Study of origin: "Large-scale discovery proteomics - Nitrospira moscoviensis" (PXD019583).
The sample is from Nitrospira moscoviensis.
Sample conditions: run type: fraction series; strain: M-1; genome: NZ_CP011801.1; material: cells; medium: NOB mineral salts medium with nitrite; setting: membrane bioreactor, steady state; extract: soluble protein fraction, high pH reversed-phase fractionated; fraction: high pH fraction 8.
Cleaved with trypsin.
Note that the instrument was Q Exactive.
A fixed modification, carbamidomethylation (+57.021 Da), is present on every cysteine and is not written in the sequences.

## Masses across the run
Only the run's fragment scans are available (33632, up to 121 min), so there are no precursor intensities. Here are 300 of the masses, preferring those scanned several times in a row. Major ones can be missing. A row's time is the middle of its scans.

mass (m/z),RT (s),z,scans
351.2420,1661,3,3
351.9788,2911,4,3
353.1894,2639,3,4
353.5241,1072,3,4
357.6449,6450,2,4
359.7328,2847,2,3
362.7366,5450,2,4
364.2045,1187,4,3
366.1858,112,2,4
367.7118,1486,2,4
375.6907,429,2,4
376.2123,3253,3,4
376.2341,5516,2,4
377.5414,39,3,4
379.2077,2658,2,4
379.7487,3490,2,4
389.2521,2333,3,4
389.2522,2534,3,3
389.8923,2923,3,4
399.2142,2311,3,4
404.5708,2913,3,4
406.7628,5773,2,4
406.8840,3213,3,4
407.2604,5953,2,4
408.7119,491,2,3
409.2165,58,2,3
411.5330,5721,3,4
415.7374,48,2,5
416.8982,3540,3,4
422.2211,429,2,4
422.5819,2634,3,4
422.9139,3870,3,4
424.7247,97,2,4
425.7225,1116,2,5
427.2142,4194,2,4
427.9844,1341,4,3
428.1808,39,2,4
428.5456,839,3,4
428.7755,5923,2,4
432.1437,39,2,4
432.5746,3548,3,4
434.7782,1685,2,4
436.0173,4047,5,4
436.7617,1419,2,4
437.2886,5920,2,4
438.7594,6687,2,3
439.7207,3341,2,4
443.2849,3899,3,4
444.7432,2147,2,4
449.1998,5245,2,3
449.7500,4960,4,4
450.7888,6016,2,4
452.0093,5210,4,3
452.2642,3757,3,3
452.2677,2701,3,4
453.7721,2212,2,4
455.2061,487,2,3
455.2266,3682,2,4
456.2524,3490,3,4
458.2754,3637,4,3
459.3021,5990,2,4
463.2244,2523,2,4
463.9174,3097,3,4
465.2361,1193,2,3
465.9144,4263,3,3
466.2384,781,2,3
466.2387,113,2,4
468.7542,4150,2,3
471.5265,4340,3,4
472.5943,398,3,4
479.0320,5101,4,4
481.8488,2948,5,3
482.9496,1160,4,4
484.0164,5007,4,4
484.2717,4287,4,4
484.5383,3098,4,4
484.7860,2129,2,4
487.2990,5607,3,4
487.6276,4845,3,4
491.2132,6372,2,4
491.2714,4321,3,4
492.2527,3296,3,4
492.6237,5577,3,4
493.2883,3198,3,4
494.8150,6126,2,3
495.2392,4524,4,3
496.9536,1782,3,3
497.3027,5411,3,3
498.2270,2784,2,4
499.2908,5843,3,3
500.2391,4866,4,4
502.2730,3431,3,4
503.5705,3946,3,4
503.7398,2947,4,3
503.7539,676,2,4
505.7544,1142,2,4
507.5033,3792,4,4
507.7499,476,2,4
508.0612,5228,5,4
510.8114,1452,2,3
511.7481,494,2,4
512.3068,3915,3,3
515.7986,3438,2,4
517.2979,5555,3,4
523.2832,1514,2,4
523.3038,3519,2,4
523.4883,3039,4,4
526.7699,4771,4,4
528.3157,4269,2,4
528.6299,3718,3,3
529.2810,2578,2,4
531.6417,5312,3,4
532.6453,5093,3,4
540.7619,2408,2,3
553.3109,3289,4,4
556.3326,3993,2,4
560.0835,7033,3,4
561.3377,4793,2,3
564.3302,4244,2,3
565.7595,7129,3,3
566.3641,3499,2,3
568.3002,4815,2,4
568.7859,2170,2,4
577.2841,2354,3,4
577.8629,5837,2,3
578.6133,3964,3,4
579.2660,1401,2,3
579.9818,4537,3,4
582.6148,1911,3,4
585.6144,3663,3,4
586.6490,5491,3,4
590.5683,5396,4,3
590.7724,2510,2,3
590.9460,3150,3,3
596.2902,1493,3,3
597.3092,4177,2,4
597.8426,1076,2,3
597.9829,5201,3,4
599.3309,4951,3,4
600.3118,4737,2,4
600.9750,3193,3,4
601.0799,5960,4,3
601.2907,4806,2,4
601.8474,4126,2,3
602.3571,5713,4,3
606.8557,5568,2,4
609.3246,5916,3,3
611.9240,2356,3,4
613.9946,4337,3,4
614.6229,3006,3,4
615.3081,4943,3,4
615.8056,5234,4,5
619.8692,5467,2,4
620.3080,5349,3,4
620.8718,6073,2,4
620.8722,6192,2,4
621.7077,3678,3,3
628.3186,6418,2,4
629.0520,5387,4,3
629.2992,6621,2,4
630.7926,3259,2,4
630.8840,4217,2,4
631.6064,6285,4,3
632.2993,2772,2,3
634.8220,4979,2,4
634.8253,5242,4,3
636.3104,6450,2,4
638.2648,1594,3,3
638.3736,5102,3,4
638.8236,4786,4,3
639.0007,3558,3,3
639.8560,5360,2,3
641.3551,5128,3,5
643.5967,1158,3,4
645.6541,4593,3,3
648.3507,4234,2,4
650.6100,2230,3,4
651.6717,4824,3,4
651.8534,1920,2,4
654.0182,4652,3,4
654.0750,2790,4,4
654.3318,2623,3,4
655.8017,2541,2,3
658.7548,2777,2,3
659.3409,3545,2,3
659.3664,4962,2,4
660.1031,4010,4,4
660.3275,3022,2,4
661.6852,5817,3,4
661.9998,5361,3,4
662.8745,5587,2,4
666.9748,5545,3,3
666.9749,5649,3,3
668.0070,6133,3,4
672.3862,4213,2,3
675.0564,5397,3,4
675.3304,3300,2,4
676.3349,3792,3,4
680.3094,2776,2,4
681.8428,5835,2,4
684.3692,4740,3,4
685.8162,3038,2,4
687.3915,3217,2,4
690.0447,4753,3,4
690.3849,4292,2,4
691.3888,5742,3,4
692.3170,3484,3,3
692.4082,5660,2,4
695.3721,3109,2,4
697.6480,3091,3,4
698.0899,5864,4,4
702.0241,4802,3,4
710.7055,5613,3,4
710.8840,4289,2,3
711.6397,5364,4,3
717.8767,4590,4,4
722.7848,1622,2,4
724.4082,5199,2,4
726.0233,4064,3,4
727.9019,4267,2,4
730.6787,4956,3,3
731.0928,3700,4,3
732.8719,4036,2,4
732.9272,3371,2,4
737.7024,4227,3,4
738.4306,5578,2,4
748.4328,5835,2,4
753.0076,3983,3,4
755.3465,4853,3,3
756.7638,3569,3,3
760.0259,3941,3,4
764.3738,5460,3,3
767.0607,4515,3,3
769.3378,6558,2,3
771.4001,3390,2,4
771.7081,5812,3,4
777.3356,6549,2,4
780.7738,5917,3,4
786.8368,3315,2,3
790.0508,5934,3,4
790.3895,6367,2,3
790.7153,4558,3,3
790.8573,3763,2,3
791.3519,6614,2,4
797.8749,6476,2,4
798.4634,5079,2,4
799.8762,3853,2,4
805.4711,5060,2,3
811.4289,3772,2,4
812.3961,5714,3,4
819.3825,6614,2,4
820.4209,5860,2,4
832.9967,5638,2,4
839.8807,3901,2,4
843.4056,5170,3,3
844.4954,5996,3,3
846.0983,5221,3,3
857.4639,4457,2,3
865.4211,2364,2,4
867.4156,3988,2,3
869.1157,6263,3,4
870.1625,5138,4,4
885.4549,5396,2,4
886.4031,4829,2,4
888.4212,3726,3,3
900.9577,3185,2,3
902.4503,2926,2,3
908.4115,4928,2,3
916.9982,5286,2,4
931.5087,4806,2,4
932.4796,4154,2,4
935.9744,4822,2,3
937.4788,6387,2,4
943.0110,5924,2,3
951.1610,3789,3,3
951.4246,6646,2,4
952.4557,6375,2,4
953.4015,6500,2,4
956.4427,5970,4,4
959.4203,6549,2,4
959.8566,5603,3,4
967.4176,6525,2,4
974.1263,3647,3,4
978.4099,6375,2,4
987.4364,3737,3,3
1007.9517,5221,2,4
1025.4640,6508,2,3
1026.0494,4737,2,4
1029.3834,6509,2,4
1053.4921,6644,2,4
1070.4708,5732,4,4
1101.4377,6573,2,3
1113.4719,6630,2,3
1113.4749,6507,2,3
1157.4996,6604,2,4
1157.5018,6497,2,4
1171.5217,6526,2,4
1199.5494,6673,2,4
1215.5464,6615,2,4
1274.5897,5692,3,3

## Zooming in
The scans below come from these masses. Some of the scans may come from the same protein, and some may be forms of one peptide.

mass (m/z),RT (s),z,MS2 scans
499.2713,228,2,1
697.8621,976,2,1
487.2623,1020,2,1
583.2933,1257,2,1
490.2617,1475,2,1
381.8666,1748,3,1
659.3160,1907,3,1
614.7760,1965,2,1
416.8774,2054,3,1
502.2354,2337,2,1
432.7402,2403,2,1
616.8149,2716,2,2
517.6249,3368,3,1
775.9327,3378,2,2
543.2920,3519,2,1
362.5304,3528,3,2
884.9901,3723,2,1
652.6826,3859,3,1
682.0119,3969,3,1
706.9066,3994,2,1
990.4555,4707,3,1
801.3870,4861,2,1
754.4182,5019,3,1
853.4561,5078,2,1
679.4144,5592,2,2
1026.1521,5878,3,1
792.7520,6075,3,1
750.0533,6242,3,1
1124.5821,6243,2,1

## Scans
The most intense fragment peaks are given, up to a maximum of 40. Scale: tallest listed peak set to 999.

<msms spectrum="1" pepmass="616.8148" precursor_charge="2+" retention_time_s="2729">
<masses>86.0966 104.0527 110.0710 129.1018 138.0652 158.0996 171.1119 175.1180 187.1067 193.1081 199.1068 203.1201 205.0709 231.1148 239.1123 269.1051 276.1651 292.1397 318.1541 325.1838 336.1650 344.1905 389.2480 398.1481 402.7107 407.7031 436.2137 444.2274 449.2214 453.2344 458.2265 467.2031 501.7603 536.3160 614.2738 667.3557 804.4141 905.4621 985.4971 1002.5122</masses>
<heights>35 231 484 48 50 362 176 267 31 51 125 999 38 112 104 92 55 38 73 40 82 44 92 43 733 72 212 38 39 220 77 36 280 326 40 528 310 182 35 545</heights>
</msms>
Peak annotations:
86.0966	Imm-L/I
104.0527	Imm-M
110.0710	Imm-H
171.1119	int PT-CO
175.1180	y1
199.1068	int PT
203.1201	a2
231.1148	b2
239.1123	int TH
269.1051	int HM
276.1651	y2
318.1541	int PTH-H2O
336.1650	int PTH
389.2480	y3
402.7107	y6++
444.2274	y7-H2O++
453.2344	y7++
467.2031	int PTHM
501.7603	y8++
536.3160	y4
614.2738	int PTHMF
667.3557	y5
804.4141	y6
905.4621	y7
1002.5122	y8
ID: MVPTHMFLTR
How sure: 99%
Source protein: Pyruvoyl-dependent arginine decarboxylase AaxB (pdaD, A0A0K2GIA2)

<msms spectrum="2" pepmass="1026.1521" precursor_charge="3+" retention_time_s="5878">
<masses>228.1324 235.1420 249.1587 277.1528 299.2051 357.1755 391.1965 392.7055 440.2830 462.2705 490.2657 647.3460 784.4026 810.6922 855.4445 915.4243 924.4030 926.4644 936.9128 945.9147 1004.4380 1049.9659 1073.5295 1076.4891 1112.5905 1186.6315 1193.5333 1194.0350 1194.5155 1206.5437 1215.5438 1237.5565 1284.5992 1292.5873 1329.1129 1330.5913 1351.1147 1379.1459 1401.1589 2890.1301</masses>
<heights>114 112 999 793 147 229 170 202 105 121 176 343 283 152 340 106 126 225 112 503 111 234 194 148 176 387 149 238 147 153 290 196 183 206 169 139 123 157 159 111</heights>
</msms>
Peak annotations:
228.1324	int GGL
249.1587	a2
277.1528	b2
392.7055	y8++
462.2705	a5
490.2657	b5
647.3460	y7
784.4026	y8
855.4445	y9
926.4644	y10
1004.4380	y19-H2O++
1073.5295	y11
1186.6315	y12
1206.5437	b22-H2O++
1215.5438	b22++
1237.5565	y23++
1351.1147	y26++
ID: IYVGGLPYSTTEQQLSDLFAAHGSVASAR and a calcium ion in place of two protons (+37.947 Da), position not fixed by the fragments
How sure: 40%
Source protein: Putative RNA-binding protein RbpA (rbpA, A0A0K2GGK5), if the peptide is right

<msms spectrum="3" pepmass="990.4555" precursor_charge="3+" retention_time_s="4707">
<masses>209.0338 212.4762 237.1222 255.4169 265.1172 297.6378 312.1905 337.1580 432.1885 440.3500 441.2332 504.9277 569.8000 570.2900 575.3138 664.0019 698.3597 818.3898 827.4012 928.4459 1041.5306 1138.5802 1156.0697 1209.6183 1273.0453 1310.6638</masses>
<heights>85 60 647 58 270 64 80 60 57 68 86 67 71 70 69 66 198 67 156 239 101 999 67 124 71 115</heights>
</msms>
Peak annotations:
237.1222	a2
265.1172	b2
312.1905	int PLT
432.1885	b5-H2O
441.2332	int PLTE
569.8000	y9++
698.3597	y5
827.4012	y6
928.4459	y7
1041.5306	y8
1138.5802	y9
1209.6183	y10
1310.6638	y11
ID: TYAGGWENHPVSGSSETAPLTEFQTFR
How sure: 90%
Source protein: Protochlamydia outer membrane protein domain-containing protein (NITMOv2_2417, A0A0K2GE02)

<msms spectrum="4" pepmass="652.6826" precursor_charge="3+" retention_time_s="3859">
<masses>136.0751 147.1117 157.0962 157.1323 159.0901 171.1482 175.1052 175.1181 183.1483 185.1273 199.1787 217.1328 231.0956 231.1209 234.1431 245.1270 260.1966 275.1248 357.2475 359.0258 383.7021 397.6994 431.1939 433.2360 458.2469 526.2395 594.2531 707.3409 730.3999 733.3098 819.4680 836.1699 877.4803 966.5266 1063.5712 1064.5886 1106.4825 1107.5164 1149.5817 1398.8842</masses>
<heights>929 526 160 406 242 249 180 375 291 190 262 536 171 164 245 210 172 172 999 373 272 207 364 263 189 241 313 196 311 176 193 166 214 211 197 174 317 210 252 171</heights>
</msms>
Peak annotations:
136.0751	Imm-Y
147.1117	y1
260.1966	y2
357.2475	y3
397.6994	b6++
431.1939	int PFGE
526.2395	b4-H2O
594.2531	int PFGEY
707.3409	int PFGEYI
819.4680	y7
966.5266	y8
1063.5712	y9
ID: YDKHHLVPFGEYIPLK
How sure: 90%
Source protein: Apolipoprotein N-acyltransferase (lnt, A0A0K2GCV3)

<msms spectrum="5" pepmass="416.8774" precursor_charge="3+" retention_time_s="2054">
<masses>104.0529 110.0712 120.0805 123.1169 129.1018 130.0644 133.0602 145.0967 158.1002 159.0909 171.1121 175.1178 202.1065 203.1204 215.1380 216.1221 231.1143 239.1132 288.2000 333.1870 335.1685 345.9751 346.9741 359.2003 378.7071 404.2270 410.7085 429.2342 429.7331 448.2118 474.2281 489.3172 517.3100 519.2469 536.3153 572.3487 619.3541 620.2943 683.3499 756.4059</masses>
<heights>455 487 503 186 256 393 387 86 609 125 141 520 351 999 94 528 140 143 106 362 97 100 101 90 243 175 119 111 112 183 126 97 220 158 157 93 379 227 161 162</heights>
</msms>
Relative to scan 1, the neutral mass is about 16.00 Da heavier. The peaks in common include scan 1's b2, y1 and y4. Moved by the same mass, divided by the ion's charge: scan 1's y5 to 683.3499, y6++ to 410.7085.
Peak annotations:
104.0529	Imm-M
110.0712	Imm-H
120.0805	Imm-F
175.1178	y1
203.1204	a2
231.1143	b2
378.7071	y6-CH4SO++
410.7085	y6++
536.3153	y4
619.3541	y5-CH4SO
683.3499	y5
756.4059	y6-CH4SO
ID: MVPTHM[+15.9949]FLTR
How sure: 99%
Source protein: Pyruvoyl-dependent arginine decarboxylase AaxB (pdaD, A0A0K2GIA2)
Apparently also in the isolation window: KGAFILTADGTR, 3+, precursor 417.23. Ions: y3 333.1870, b4 404.2270, y4 448.2118, b5 517.3100, y5 519.2469, y6 620.2943

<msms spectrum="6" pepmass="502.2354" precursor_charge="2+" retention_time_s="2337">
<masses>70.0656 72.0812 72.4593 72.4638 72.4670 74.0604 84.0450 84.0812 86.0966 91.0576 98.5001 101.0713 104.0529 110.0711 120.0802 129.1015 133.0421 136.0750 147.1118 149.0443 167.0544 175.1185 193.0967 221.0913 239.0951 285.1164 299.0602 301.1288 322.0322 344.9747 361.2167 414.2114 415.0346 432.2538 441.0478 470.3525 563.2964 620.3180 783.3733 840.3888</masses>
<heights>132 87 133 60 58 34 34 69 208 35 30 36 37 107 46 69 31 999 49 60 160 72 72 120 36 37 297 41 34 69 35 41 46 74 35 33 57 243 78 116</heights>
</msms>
Peak annotations:
72.0812	Imm-V
104.0529	Imm-M
136.0750	Imm-Y
175.1185	y1
193.0967	a2
221.0913	b2
361.2167	y3
432.2538	y4
563.2964	y5
620.3180	y6
783.3733	y7
840.3888	y8
ID: YGYGMASVR
How sure: 99%
Source protein: 2-amino-3-ketobutyrate coenzyme A ligase (kbl, A0A0K2GJ14)

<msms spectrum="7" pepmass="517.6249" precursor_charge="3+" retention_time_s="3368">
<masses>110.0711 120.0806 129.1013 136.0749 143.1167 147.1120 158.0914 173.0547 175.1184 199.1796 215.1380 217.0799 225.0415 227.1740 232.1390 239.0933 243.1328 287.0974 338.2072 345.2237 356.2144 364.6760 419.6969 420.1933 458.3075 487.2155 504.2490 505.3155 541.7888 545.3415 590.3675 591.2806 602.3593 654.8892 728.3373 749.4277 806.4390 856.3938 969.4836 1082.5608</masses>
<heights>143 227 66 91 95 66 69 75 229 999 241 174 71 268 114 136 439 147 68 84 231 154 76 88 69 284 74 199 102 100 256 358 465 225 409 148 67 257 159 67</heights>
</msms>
Peak annotations:
110.0711	Imm-H
158.0914	y1-NH3
175.1184	y1
199.1796	a2
215.1380	int IE-CO
227.1740	b2
243.1328	int IE
338.2072	b3-H2O
356.2144	b3
364.6760	y6++
419.6969	y7-H2O++
420.1933	y7-NH3++
487.2155	y4-NH3
504.2490	y4
541.7888	y9++
591.2806	y5
728.3373	y6
856.3938	y7
969.4836	y8
1082.5608	y9
ID: LIELLLQHSSQNR
How sure: 99%
Source protein: Putative Helicase (N-terminal) (NITMOv2_2416, A0A0K2GCZ4)

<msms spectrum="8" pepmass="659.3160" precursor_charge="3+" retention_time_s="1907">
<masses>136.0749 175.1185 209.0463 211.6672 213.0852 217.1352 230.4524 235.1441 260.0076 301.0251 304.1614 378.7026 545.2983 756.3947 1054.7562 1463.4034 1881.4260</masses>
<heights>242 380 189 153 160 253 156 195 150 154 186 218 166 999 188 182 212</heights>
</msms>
Peak annotations: none made
ID: none found

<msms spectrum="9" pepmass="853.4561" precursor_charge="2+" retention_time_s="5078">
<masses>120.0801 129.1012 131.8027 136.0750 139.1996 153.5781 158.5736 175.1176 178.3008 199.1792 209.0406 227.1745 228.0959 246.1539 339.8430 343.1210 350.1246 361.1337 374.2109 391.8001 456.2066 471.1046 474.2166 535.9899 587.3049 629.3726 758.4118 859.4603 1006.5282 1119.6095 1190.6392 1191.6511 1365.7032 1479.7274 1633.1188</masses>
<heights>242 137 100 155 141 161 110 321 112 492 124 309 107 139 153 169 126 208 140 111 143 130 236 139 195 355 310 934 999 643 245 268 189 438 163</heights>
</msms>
Peak annotations:
120.0801	Imm-F
175.1176	y1
199.1792	a2
227.1745	b2
246.1539	y2
361.1337	int DSSA
374.2109	y3
587.3049	b6
629.3726	y6
758.4118	y7
859.4603	y8
1006.5282	y9
1119.6095	y10
1190.6392	y11
1191.6511	y11 isotope
1479.7274	y14
ID: ILDSSALFTEAALQAR
How sure: 99%
Source protein: Apolipoprotein N-acyltransferase (lnt, A0A0K2GCV3)

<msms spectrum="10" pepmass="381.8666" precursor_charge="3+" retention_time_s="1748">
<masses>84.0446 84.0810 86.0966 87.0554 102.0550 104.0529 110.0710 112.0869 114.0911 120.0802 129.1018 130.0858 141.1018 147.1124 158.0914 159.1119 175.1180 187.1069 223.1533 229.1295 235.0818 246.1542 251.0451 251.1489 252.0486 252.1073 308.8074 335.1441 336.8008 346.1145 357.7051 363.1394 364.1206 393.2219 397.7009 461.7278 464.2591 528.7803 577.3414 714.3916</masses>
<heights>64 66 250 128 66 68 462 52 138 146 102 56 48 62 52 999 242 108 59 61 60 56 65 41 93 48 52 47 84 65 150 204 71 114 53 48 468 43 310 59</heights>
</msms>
Peak annotations:
84.0446	Imm-E-H2O
86.0966	Imm-L/I
87.0554	Imm-N
102.0550	Imm-E
110.0710	Imm-H
112.0869	Imm-R-NH3
120.0802	Imm-F
158.0914	y1-NH3
159.1119	a2
175.1180	y1
187.1069	b2
223.1533	int HL-CO
229.1295	y2-NH3
246.1542	y2
251.1489	int HL
252.1073	int NH
357.7051	y6++
393.2219	y3
464.2591	y4
528.7803	y9++
577.3414	y5
ID: SVENHLAFAR
How sure: 99%
Source protein: Apolipoprotein N-acyltransferase (lnt, A0A0K2GCV3)

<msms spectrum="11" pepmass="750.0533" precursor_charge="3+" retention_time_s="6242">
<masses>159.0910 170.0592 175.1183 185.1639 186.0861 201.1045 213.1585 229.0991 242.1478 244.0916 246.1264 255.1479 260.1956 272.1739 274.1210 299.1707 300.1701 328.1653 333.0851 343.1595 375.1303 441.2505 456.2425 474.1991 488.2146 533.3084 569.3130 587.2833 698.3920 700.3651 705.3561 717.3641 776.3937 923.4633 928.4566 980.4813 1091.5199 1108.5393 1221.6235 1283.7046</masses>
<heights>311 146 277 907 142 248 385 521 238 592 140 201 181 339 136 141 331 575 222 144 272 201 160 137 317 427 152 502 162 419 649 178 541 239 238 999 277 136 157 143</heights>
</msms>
Peak annotations:
185.1639	a2
201.1045	int PM-CO
213.1585	b2
229.0991	int PM
242.1478	int LQ
244.0916	int DGA
246.1264	int CL-CO
260.1956	y2
274.1210	int CL
328.1653	int PMV
333.0851	int GDC
375.1303	int DGAM
441.2505	int LPMV
456.2425	b5
533.3084	y4
587.2833	b6
700.3651	b7
705.3561	y6
717.3641	y13-H2O++
776.3937	y7
923.4633	y8
928.4566	b9
980.4813	y9
1091.5199	y10-NH3
1108.5393	y10
1221.6235	y11
ID: VIDGAMLPMVLQGFAGDCLLK
How sure: 99%
Source protein: Uncharacterized protein (NITMOv2_2092, A0A0K2GCD0)
Apparently also in the isolation window: AGGILAELEIPYELLVVSAHR, 3+, precursor 750.75. Ions: y1 175.1183, b3 186.0861, b4 299.1707, y5 569.3130, y11 1283.7046

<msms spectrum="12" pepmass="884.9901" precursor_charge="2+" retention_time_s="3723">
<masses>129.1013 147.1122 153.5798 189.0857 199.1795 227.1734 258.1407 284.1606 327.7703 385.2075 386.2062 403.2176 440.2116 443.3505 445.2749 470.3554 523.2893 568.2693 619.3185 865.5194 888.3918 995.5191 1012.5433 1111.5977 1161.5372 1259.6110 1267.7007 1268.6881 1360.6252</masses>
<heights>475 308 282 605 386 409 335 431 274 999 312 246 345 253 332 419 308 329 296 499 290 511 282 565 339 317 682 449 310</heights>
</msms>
Peak annotations:
129.1013	y1-H2O
147.1122	y1
189.0857	b2
284.1606	b3-H2O
385.2075	b4-H2O
403.2176	b4
440.2116	int PNID
445.2749	y4
568.2693	int PNIDQ
995.5191	y9-NH3
1012.5433	y9
1111.5977	y10
1267.7007	y12
ID: STITVGVVQPNIDQAVK
How sure: 90%
Source protein: Apolipoprotein N-acyltransferase (lnt, A0A0K2GCV3)

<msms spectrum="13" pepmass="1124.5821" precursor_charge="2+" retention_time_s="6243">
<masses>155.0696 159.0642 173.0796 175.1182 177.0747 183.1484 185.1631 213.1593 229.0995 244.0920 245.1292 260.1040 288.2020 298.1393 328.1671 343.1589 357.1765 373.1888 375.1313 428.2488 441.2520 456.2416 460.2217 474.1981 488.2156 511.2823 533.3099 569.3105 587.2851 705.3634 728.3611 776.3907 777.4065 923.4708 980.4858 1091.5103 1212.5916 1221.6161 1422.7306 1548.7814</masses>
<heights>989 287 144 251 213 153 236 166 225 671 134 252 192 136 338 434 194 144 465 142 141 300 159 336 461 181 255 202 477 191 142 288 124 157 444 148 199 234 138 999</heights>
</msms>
The same neutral mass as scan 11, in a different charge state and at about the same time. The peaks in common include that scan's b5, b6, y4, y6, y7, y8, y9 and y11.
Peak annotations:
185.1631	a2
213.1593	b2
244.0920	int DGA
260.1040	int GAM
328.1671	int PMV
357.1765	int IDGA
373.1888	int GAML
375.1313	int DGAM
428.2488	a5
441.2520	int LPMV
456.2416	b5
533.3099	y4
569.3105	int PMVLQ
587.2851	b6
705.3634	y6
776.3907	y7
923.4708	y8
980.4858	y9
1091.5103	y10-NH3
1221.6161	y11
1548.7814	y14
ID: VIDGAMLPMVLQGFAGDCLLK
How sure: 90%
Source protein: Uncharacterized protein (NITMOv2_2092, A0A0K2GCD0)

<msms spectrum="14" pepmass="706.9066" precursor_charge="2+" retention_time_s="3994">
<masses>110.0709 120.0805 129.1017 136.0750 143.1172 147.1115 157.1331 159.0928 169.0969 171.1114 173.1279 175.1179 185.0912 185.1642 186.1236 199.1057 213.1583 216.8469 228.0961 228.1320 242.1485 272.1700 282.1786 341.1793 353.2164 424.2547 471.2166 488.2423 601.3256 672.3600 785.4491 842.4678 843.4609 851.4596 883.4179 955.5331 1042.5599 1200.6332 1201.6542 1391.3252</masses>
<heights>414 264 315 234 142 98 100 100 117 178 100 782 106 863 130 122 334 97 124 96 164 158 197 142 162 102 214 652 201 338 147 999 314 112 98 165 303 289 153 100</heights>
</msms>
Peak annotations:
143.1172	int IG-CO
171.1114	int IG
175.1179	y1
185.1642	a2
199.1057	int PT
213.1583	b2
242.1485	int GLA
282.1786	b3-H2O
353.2164	b4-H2O
471.2166	y4-NH3
488.2423	y4
601.3256	y5
672.3600	y6
785.4491	y7
842.4678	y8
ID: LVSASIGLAIPTDR
How sure: 99%
Source protein: Pyruvoyl-dependent arginine decarboxylase AaxB (pdaD, A0A0K2GIA2)

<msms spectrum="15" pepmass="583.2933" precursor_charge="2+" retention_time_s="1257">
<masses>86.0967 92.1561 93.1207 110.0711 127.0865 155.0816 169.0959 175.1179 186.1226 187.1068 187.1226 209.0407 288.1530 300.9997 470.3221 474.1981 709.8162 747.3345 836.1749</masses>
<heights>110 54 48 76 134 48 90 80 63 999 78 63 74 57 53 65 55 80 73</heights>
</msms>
Peak annotations:
86.0967	Imm-L/I
110.0711	Imm-H
169.0959	y2-H2O
187.1068	y2
288.1530	y3
747.3345	b8-H2O
ID: EPAHGTTAITPA
How sure: 60%
Source protein: Apolipoprotein N-acyltransferase (lnt, A0A0K2GCV3), if the peptide is right

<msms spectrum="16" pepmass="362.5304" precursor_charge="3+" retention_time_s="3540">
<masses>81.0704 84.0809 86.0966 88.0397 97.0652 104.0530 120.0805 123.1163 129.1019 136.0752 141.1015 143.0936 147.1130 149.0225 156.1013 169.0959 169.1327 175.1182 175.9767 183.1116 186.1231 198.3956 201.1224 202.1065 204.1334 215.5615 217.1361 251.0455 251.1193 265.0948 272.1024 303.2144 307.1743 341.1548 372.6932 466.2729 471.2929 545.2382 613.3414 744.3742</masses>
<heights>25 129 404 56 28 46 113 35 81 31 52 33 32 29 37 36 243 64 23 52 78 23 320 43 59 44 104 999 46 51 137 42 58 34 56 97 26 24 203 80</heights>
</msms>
Peak annotations:
84.0809	Imm-K-NH3
86.0966	Imm-L/I
88.0397	a1
104.0530	Imm-M
120.0805	Imm-F
136.0752	Imm-Y
175.1182	y1
201.1224	a2
303.2144	y2
307.1743	y4++
372.6932	y5++
466.2729	y3
613.3414	y4
744.3742	y5
ID: DLLMFYKR
How sure: 99%
Source protein: CBS domain-containing protein (NITMOv2_1735, A0A0K2GB32)

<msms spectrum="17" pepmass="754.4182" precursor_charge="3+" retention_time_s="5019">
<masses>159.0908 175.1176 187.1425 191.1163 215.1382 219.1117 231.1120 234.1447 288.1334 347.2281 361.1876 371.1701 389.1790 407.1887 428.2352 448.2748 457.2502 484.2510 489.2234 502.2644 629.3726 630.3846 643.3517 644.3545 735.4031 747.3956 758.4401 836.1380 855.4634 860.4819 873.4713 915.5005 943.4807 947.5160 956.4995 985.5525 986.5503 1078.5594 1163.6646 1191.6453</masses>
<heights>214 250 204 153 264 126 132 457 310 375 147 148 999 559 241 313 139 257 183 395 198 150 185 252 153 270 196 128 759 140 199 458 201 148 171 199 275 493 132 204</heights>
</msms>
Peak annotations:
175.1176	y1
428.2352	y8++
629.3726	y6
644.3545	b11-NH3++
855.4634	y8
915.5005	b8
1078.5594	b9
1191.6453	b10
ID: RPYLLNSAYLLTPEGQVLGR as its M+1 isotope
How sure: 90%
Source protein: Apolipoprotein N-acyltransferase (lnt, A0A0K2GCV3)

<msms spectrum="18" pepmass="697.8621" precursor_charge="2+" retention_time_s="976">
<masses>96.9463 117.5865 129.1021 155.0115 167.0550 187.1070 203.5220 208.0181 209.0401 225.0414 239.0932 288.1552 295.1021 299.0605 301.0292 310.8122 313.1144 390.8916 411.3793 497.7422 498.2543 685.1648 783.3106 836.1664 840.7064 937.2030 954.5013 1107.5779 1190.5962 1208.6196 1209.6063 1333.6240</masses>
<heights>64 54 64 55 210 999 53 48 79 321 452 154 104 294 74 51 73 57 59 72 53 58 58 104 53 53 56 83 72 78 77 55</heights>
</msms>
Peak annotations:
187.1070	y2
288.1552	y3
497.7422	b10++
1107.5779	b11
1190.5962	b12-H2O
1208.6196	b12
ID: TKEPAHGTTAITPA
How sure: 60%
Source protein: Apolipoprotein N-acyltransferase (lnt, A0A0K2GCV3), if the peptide is right

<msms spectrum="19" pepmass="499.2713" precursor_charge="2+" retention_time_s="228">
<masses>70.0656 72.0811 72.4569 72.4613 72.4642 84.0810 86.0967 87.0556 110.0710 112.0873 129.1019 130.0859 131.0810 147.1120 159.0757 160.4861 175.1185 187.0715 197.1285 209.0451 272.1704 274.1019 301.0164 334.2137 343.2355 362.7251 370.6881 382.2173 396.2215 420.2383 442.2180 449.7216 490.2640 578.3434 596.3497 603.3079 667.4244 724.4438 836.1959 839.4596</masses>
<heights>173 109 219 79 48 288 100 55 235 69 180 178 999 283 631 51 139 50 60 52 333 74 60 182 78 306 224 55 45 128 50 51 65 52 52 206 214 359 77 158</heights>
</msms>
Peak annotations:
70.0656	Imm-P
72.0811	Imm-V
84.0810	Imm-K-NH3
112.0873	Imm-R-NH3
129.1019	y1-H2O
130.0859	y1-NH3
131.0810	a2
147.1120	y1
159.0757	b2
187.0715	int AD
197.1285	int PV
274.1019	b3
334.2137	y6++
343.2355	y3
362.7251	y7++
382.2173	int GPAR
420.2383	y8++
490.2640	precursor-H2O++
667.4244	y6
724.4438	y7
ID: SADGPARPVK
How sure: 99%
Source protein: Apolipoprotein N-acyltransferase (lnt, A0A0K2GCV3)

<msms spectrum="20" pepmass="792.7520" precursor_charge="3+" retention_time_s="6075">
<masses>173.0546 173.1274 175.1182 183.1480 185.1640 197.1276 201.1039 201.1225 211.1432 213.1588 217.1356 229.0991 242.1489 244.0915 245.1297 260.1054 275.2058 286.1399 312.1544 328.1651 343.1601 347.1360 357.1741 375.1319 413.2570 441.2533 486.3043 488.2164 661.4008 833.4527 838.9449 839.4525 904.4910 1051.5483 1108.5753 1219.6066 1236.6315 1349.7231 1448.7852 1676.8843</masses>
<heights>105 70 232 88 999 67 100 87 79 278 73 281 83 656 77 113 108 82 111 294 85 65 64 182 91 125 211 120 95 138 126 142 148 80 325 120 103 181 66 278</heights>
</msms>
Compared with scan 13, this peptide measures about 128.08 Da heavier. The peaks in common include scan 13's b2. Moved by the same mass: scan 13's y4 to 661.4008 (y5 here), y6 to 833.4527 (y7 here), y7 to 904.4910 (y8 here), y8 to 1051.5483 (y9 here), y9 to 1108.5753 (y10 here).
Peak annotations:
173.0546	int DG
183.1480	int LP-CO
185.1640	a2
201.1039	int PM-CO
211.1432	int LP
213.1588	b2
217.1356	int ML-CO
229.0991	int PM
242.1489	int LQ
244.0915	int DGA
245.1297	int ML
260.1054	int GAM
275.2058	y2
286.1399	int IDG
328.1651	int PMV
357.1741	int IDGA
375.1319	int DGAM
441.2533	int LPMV
661.4008	y5
833.4527	y7
838.9449	y15++
839.4525	y15++ isotope
904.4910	y8
1051.5483	y9
1108.5753	y10
1219.6066	y11-NH3
1236.6315	y11
1349.7231	y12
1448.7852	y13
1676.8843	y15
ID: VIDGAMLPMVLQGFAGDCLLKK
How sure: 99%
Source protein: Uncharacterized protein (NITMOv2_2092, A0A0K2GCD0)

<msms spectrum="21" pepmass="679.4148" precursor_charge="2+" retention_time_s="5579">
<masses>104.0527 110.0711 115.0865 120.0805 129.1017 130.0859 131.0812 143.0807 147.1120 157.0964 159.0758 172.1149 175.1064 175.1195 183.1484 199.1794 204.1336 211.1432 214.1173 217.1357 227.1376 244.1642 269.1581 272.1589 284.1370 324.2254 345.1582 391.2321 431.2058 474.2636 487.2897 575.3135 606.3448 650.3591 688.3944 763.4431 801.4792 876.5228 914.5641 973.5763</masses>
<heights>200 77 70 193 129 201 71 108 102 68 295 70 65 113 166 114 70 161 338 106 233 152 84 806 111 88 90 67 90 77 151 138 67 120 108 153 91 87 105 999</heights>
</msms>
Peak annotations:
131.0812	a2
159.0758	b2
175.1195	y1
183.1484	int IP-CO
211.1432	int IP
244.1642	a3
272.1589	b3
324.2254	int LIP
487.2897	int PLLY
650.3591	y5
763.4431	y6
876.5228	y7
973.5763	y8
ID: SALIPLLYLAQR
How sure: 90%
Source protein: NADH-quinone oxidoreductase, subunit E (nuoE, A0A0K2G7N5)
Apparently also in the isolation window: AAAMVLIITGNVGK, 2+, precursor 679.39. Ions: b2 143.0807, y1 147.1120, y2 204.1336, b3 214.1173, b4 345.1582, y5 474.2636, y6 575.3135, y7 688.3944, y8 801.4792, y9 914.5641

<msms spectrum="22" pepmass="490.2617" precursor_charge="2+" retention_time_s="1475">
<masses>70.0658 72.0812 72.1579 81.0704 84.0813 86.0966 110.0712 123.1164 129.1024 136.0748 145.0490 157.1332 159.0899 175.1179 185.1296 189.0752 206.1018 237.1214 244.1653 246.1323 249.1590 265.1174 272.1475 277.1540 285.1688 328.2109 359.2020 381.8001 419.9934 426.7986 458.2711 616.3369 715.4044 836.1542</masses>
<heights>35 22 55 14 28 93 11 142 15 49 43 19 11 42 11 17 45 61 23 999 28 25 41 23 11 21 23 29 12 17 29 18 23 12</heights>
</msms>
Peak annotations:
72.0812	Imm-V
136.0748	Imm-Y
175.1179	y1
237.1214	a2
265.1174	b2
616.3369	y6
715.4044	y7
ID: TYVAVEAAR
How sure: 90%
Source protein: Putative Helicase (N-terminal) (NITMOv2_2416, A0A0K2GCZ4)

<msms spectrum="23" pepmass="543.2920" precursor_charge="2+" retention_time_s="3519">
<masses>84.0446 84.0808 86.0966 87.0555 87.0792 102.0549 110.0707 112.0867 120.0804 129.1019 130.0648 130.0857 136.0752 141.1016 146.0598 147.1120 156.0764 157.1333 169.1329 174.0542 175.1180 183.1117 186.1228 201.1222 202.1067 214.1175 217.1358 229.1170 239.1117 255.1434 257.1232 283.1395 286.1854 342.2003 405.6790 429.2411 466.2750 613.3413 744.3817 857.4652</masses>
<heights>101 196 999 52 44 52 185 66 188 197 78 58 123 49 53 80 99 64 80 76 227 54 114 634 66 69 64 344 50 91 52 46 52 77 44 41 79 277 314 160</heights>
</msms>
Same neutral mass as scan 16, at another charge and at about the same time. The peaks in common include that scan's y1, y3, y4 and y5.
Peak annotations:
84.0808	Imm-K-NH3
86.0966	Imm-L/I
112.0867	Imm-R-NH3
120.0804	Imm-F
136.0752	Imm-Y
175.1180	y1
201.1222	a2
229.1170	b2
286.1854	y2-NH3
342.2003	b3
429.2411	y6++
466.2750	y3
613.3413	y4
744.3817	y5
857.4652	y6
ID: DLLMFYKR
How sure: 99%
Source protein: CBS domain-containing protein (NITMOv2_1735, A0A0K2GB32)

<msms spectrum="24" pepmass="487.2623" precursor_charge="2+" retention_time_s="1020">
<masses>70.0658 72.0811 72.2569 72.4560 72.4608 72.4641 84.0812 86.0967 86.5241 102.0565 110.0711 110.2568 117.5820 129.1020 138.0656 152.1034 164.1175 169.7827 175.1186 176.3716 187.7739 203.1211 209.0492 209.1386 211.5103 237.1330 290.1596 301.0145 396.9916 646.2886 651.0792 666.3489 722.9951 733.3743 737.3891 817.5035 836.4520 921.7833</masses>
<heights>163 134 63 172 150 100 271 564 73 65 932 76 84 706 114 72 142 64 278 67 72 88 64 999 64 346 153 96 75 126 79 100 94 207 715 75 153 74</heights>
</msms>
Peak annotations:
72.0811	Imm-V
86.0967	Imm-L/I
110.0711	Imm-H
175.1186	y1
209.1386	a2
237.1330	b2
290.1596	b3-H2O
666.3489	y6
737.3891	y7
836.4520	y8
ID: HVALTGGYR
How sure: 99%
Source protein: Protochlamydia outer membrane protein domain-containing protein (NITMOv2_2417, A0A0K2GE02)

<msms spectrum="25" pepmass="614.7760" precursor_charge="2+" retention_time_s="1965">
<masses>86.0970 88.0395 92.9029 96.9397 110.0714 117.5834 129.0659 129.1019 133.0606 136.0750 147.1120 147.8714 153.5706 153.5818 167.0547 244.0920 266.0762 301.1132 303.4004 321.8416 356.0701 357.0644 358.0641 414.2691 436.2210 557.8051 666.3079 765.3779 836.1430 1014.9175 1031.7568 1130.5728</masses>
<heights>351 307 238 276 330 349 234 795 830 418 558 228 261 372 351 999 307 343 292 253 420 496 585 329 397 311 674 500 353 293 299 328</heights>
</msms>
Peak annotations:
88.0395	a1
129.1019	y1-H2O
136.0750	Imm-Y
147.1120	y1
244.0920	b2
301.1132	b3
436.2210	y4
666.3079	y6
765.3779	y7
ID: DQGYVTESAMK
How sure: 99%
Source protein: NADH-quinone oxidoreductase, subunit E (nuoE, A0A0K2G7N5)

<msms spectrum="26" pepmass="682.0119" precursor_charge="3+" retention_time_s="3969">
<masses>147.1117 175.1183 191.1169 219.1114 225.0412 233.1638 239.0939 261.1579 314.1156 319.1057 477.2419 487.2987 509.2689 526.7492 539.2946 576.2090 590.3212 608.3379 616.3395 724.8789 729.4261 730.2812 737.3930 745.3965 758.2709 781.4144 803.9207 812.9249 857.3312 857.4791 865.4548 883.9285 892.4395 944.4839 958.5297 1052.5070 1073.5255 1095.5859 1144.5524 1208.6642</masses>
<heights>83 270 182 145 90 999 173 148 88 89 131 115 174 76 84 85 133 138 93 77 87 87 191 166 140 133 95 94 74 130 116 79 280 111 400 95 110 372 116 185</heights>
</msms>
Peak annotations:
175.1183	y1
233.1638	a2
261.1579	b2
319.1057	int CGT
487.2987	y4
539.2946	y9-H2O++
616.3395	y5
724.8789	y12-NH3++
729.4261	y6
857.4791	y7
883.9285	y15-NH3++
892.4395	y15++
958.5297	y8
1095.5859	y9
1208.6642	y10
ID: FICGTQELHTQLEQAIR
How sure: 99%
Source protein: 2-amino-3-ketobutyrate coenzyme A ligase (kbl, A0A0K2GJ14)
Apparently also in the isolation window: AFAEYGSFTTLR, 2+, precursor 681.84. Ions: b2 219.1114, y7 781.4144, y8 944.4839, y9 1073.5255, y10 1144.5524

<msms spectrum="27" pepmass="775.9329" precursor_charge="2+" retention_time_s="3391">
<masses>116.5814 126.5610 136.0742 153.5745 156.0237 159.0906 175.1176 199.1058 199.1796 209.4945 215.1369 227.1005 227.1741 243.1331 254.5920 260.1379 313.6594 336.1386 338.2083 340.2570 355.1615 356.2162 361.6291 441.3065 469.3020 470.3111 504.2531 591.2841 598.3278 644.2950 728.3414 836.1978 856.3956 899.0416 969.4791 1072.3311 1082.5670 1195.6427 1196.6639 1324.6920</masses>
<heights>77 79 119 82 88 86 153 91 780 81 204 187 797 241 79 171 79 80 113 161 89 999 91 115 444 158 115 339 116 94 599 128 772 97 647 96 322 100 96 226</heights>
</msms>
The same neutral mass as scan 7, in a different charge state and at about the same time. The peaks in common include that scan's b3, y1, y4, y5, y6, y7, y8 and y9.
Peak annotations:
175.1176	y1
199.1796	a2
215.1369	int IE-CO
227.1741	b2
243.1331	int IE
338.2083	b3-H2O
340.2570	int LLL
356.2162	b3
441.3065	a4
469.3020	b4
504.2531	y4
591.2841	y5
598.3278	y10++
728.3414	y6
856.3956	y7
969.4791	y8
1082.5670	y9
1195.6427	y10
1324.6920	y11
ID: LIELLLQHSSQNR
How sure: 99%
Source protein: Putative Helicase (N-terminal) (NITMOv2_2416, A0A0K2GCZ4)

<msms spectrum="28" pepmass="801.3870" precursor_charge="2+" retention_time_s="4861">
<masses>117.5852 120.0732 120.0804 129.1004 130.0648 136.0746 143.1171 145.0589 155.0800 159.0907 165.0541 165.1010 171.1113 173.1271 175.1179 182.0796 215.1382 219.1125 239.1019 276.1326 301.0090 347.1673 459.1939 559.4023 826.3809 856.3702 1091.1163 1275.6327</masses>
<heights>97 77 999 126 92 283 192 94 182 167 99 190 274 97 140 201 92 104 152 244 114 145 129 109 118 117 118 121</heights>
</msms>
Peak annotations: none made
ID: not identified

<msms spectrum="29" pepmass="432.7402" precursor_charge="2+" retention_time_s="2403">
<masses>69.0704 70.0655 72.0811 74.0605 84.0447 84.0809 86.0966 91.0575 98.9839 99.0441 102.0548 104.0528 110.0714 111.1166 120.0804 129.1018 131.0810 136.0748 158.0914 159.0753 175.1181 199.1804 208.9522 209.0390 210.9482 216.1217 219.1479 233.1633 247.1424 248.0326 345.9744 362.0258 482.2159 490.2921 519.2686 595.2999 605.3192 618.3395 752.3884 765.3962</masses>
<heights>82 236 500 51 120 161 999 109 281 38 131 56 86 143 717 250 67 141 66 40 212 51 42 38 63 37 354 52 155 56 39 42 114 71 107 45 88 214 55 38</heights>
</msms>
Peak annotations:
72.0811	Imm-V
104.0528	Imm-M
120.0804	Imm-F
158.0914	y1-NH3
175.1181	y1
219.1479	a2
247.1424	b2
519.2686	y4
618.3395	y5
765.3962	y6
ID: VFVVNMR
How sure: 98%
Source protein: FemAB-related protein, PEP-CTERM system-associated (NITMOv2_3398, A0A0K2GFP8)

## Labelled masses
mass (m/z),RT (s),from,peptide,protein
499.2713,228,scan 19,SADGPARPVK,lnt
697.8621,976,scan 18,TKEPAHGTTAITPA (uncertain),"lnt, if the peptide is right"
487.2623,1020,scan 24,HVALTGGYR,Protochlamydia outer membrane protein domain-containing protein (A0A0K2GE02)
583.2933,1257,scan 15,EPAHGTTAITPA (uncertain),"lnt, if the peptide is right"
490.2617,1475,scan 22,TYVAVEAAR,Putative Helicase (N-terminal) (A0A0K2GCZ4)
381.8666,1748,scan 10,SVENHLAFAR,lnt
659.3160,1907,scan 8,no label,-
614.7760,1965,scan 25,DQGYVTESAMK,nuoE
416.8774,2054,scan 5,MVPTHM[+15.9949]FLTR,pdaD
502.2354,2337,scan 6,YGYGMASVR,kbl
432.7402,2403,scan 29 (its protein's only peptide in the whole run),VFVVNMR,"FemAB-related protein, PEP-CTERM system-associated (A0A0K2GFP8) (rests on one peptide)"
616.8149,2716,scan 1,MVPTHMFLTR,pdaD
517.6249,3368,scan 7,LIELLLQHSSQNR,Putative Helicase (N-terminal) (A0A0K2GCZ4)
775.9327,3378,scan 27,LIELLLQHSSQNR,Putative Helicase (N-terminal) (A0A0K2GCZ4)
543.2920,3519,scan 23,DLLMFYKR,CBS domain-containing protein (A0A0K2GB32)
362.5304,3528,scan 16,DLLMFYKR,CBS domain-containing protein (A0A0K2GB32)
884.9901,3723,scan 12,STITVGVVQPNIDQAVK,lnt
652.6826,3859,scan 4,YDKHHLVPFGEYIPLK,lnt
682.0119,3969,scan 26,FICGTQELHTQLEQAIR,kbl
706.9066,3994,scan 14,LVSASIGLAIPTDR,pdaD
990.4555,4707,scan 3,TYAGGWENHPVSGSSETAPLTEFQTFR,Protochlamydia outer membrane protein domain-containing protein (A0A0K2GE02)
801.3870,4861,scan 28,no label,-
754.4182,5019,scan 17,RPYLLNSAYLLTPEGQVLGR as its M+1 isotope,lnt
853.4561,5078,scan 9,ILDSSALFTEAALQAR,lnt
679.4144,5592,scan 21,SALIPLLYLAQR,nuoE
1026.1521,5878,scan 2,IYVGGLPYSTTEQQLSDLFAAHGSVASAR + a calcium ion in place of two protons (+37.947 Da) (site open) (only a guess),"rbpA, if the peptide is right"
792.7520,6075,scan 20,VIDGAMLPMVLQGFAGDCLLKK,Uncharacterized protein (A0A0K2GCD0)
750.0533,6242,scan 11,VIDGAMLPMVLQGFAGDCLLK,Uncharacterized protein (A0A0K2GCD0)
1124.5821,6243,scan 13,VIDGAMLPMVLQGFAGDCLLK,Uncharacterized protein (A0A0K2GCD0)

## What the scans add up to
- Scans 1, 5 and 14: 2 peptides of Pyruvoyl-dependent arginine decarboxylase AaxB (pdaD, A0A0K2GIA2). These scans cover residues 1-10 and 80-93 of its 189 residues.
- Scans 3 and 24: 2 peptides of Protochlamydia outer membrane protein domain-containing protein (NITMOv2_2417, A0A0K2GE02). These scans cover residues 287-295 and 301-327 of its 338 residues.
- Scans 4, 9, 10, 12, 17 and 19: 6 peptides of Apolipoprotein N-acyltransferase (lnt, A0A0K2GCV3). These scans cover residues 231-247, 320-355, 387-396, 448-457 and 473-488 of its 537 residues. Scans 15 and 18 may belong here too.
- Scans 6 and 26: 2 peptides of 2-amino-3-ketobutyrate coenzyme A ligase (kbl, A0A0K2GJ14). These scans cover residues 72-97 of its 396 residues.
- Scans 7, 22 and 27: 2 peptides of Putative Helicase (N-terminal) (NITMOv2_2416, A0A0K2GCZ4). These scans cover residues 37-49 and 147-155 of its 353 residues.
- Scans 11, 13 and 20: 2 peptides of Uncharacterized protein (NITMOv2_2092, A0A0K2GCD0). These scans cover residues 98-119 of its 128 residues.
- Scans 21 and 25: 2 peptides of NADH-quinone oxidoreductase, subunit E (nuoE, A0A0K2G7N5). These scans cover residues 22-44 of its 176 residues.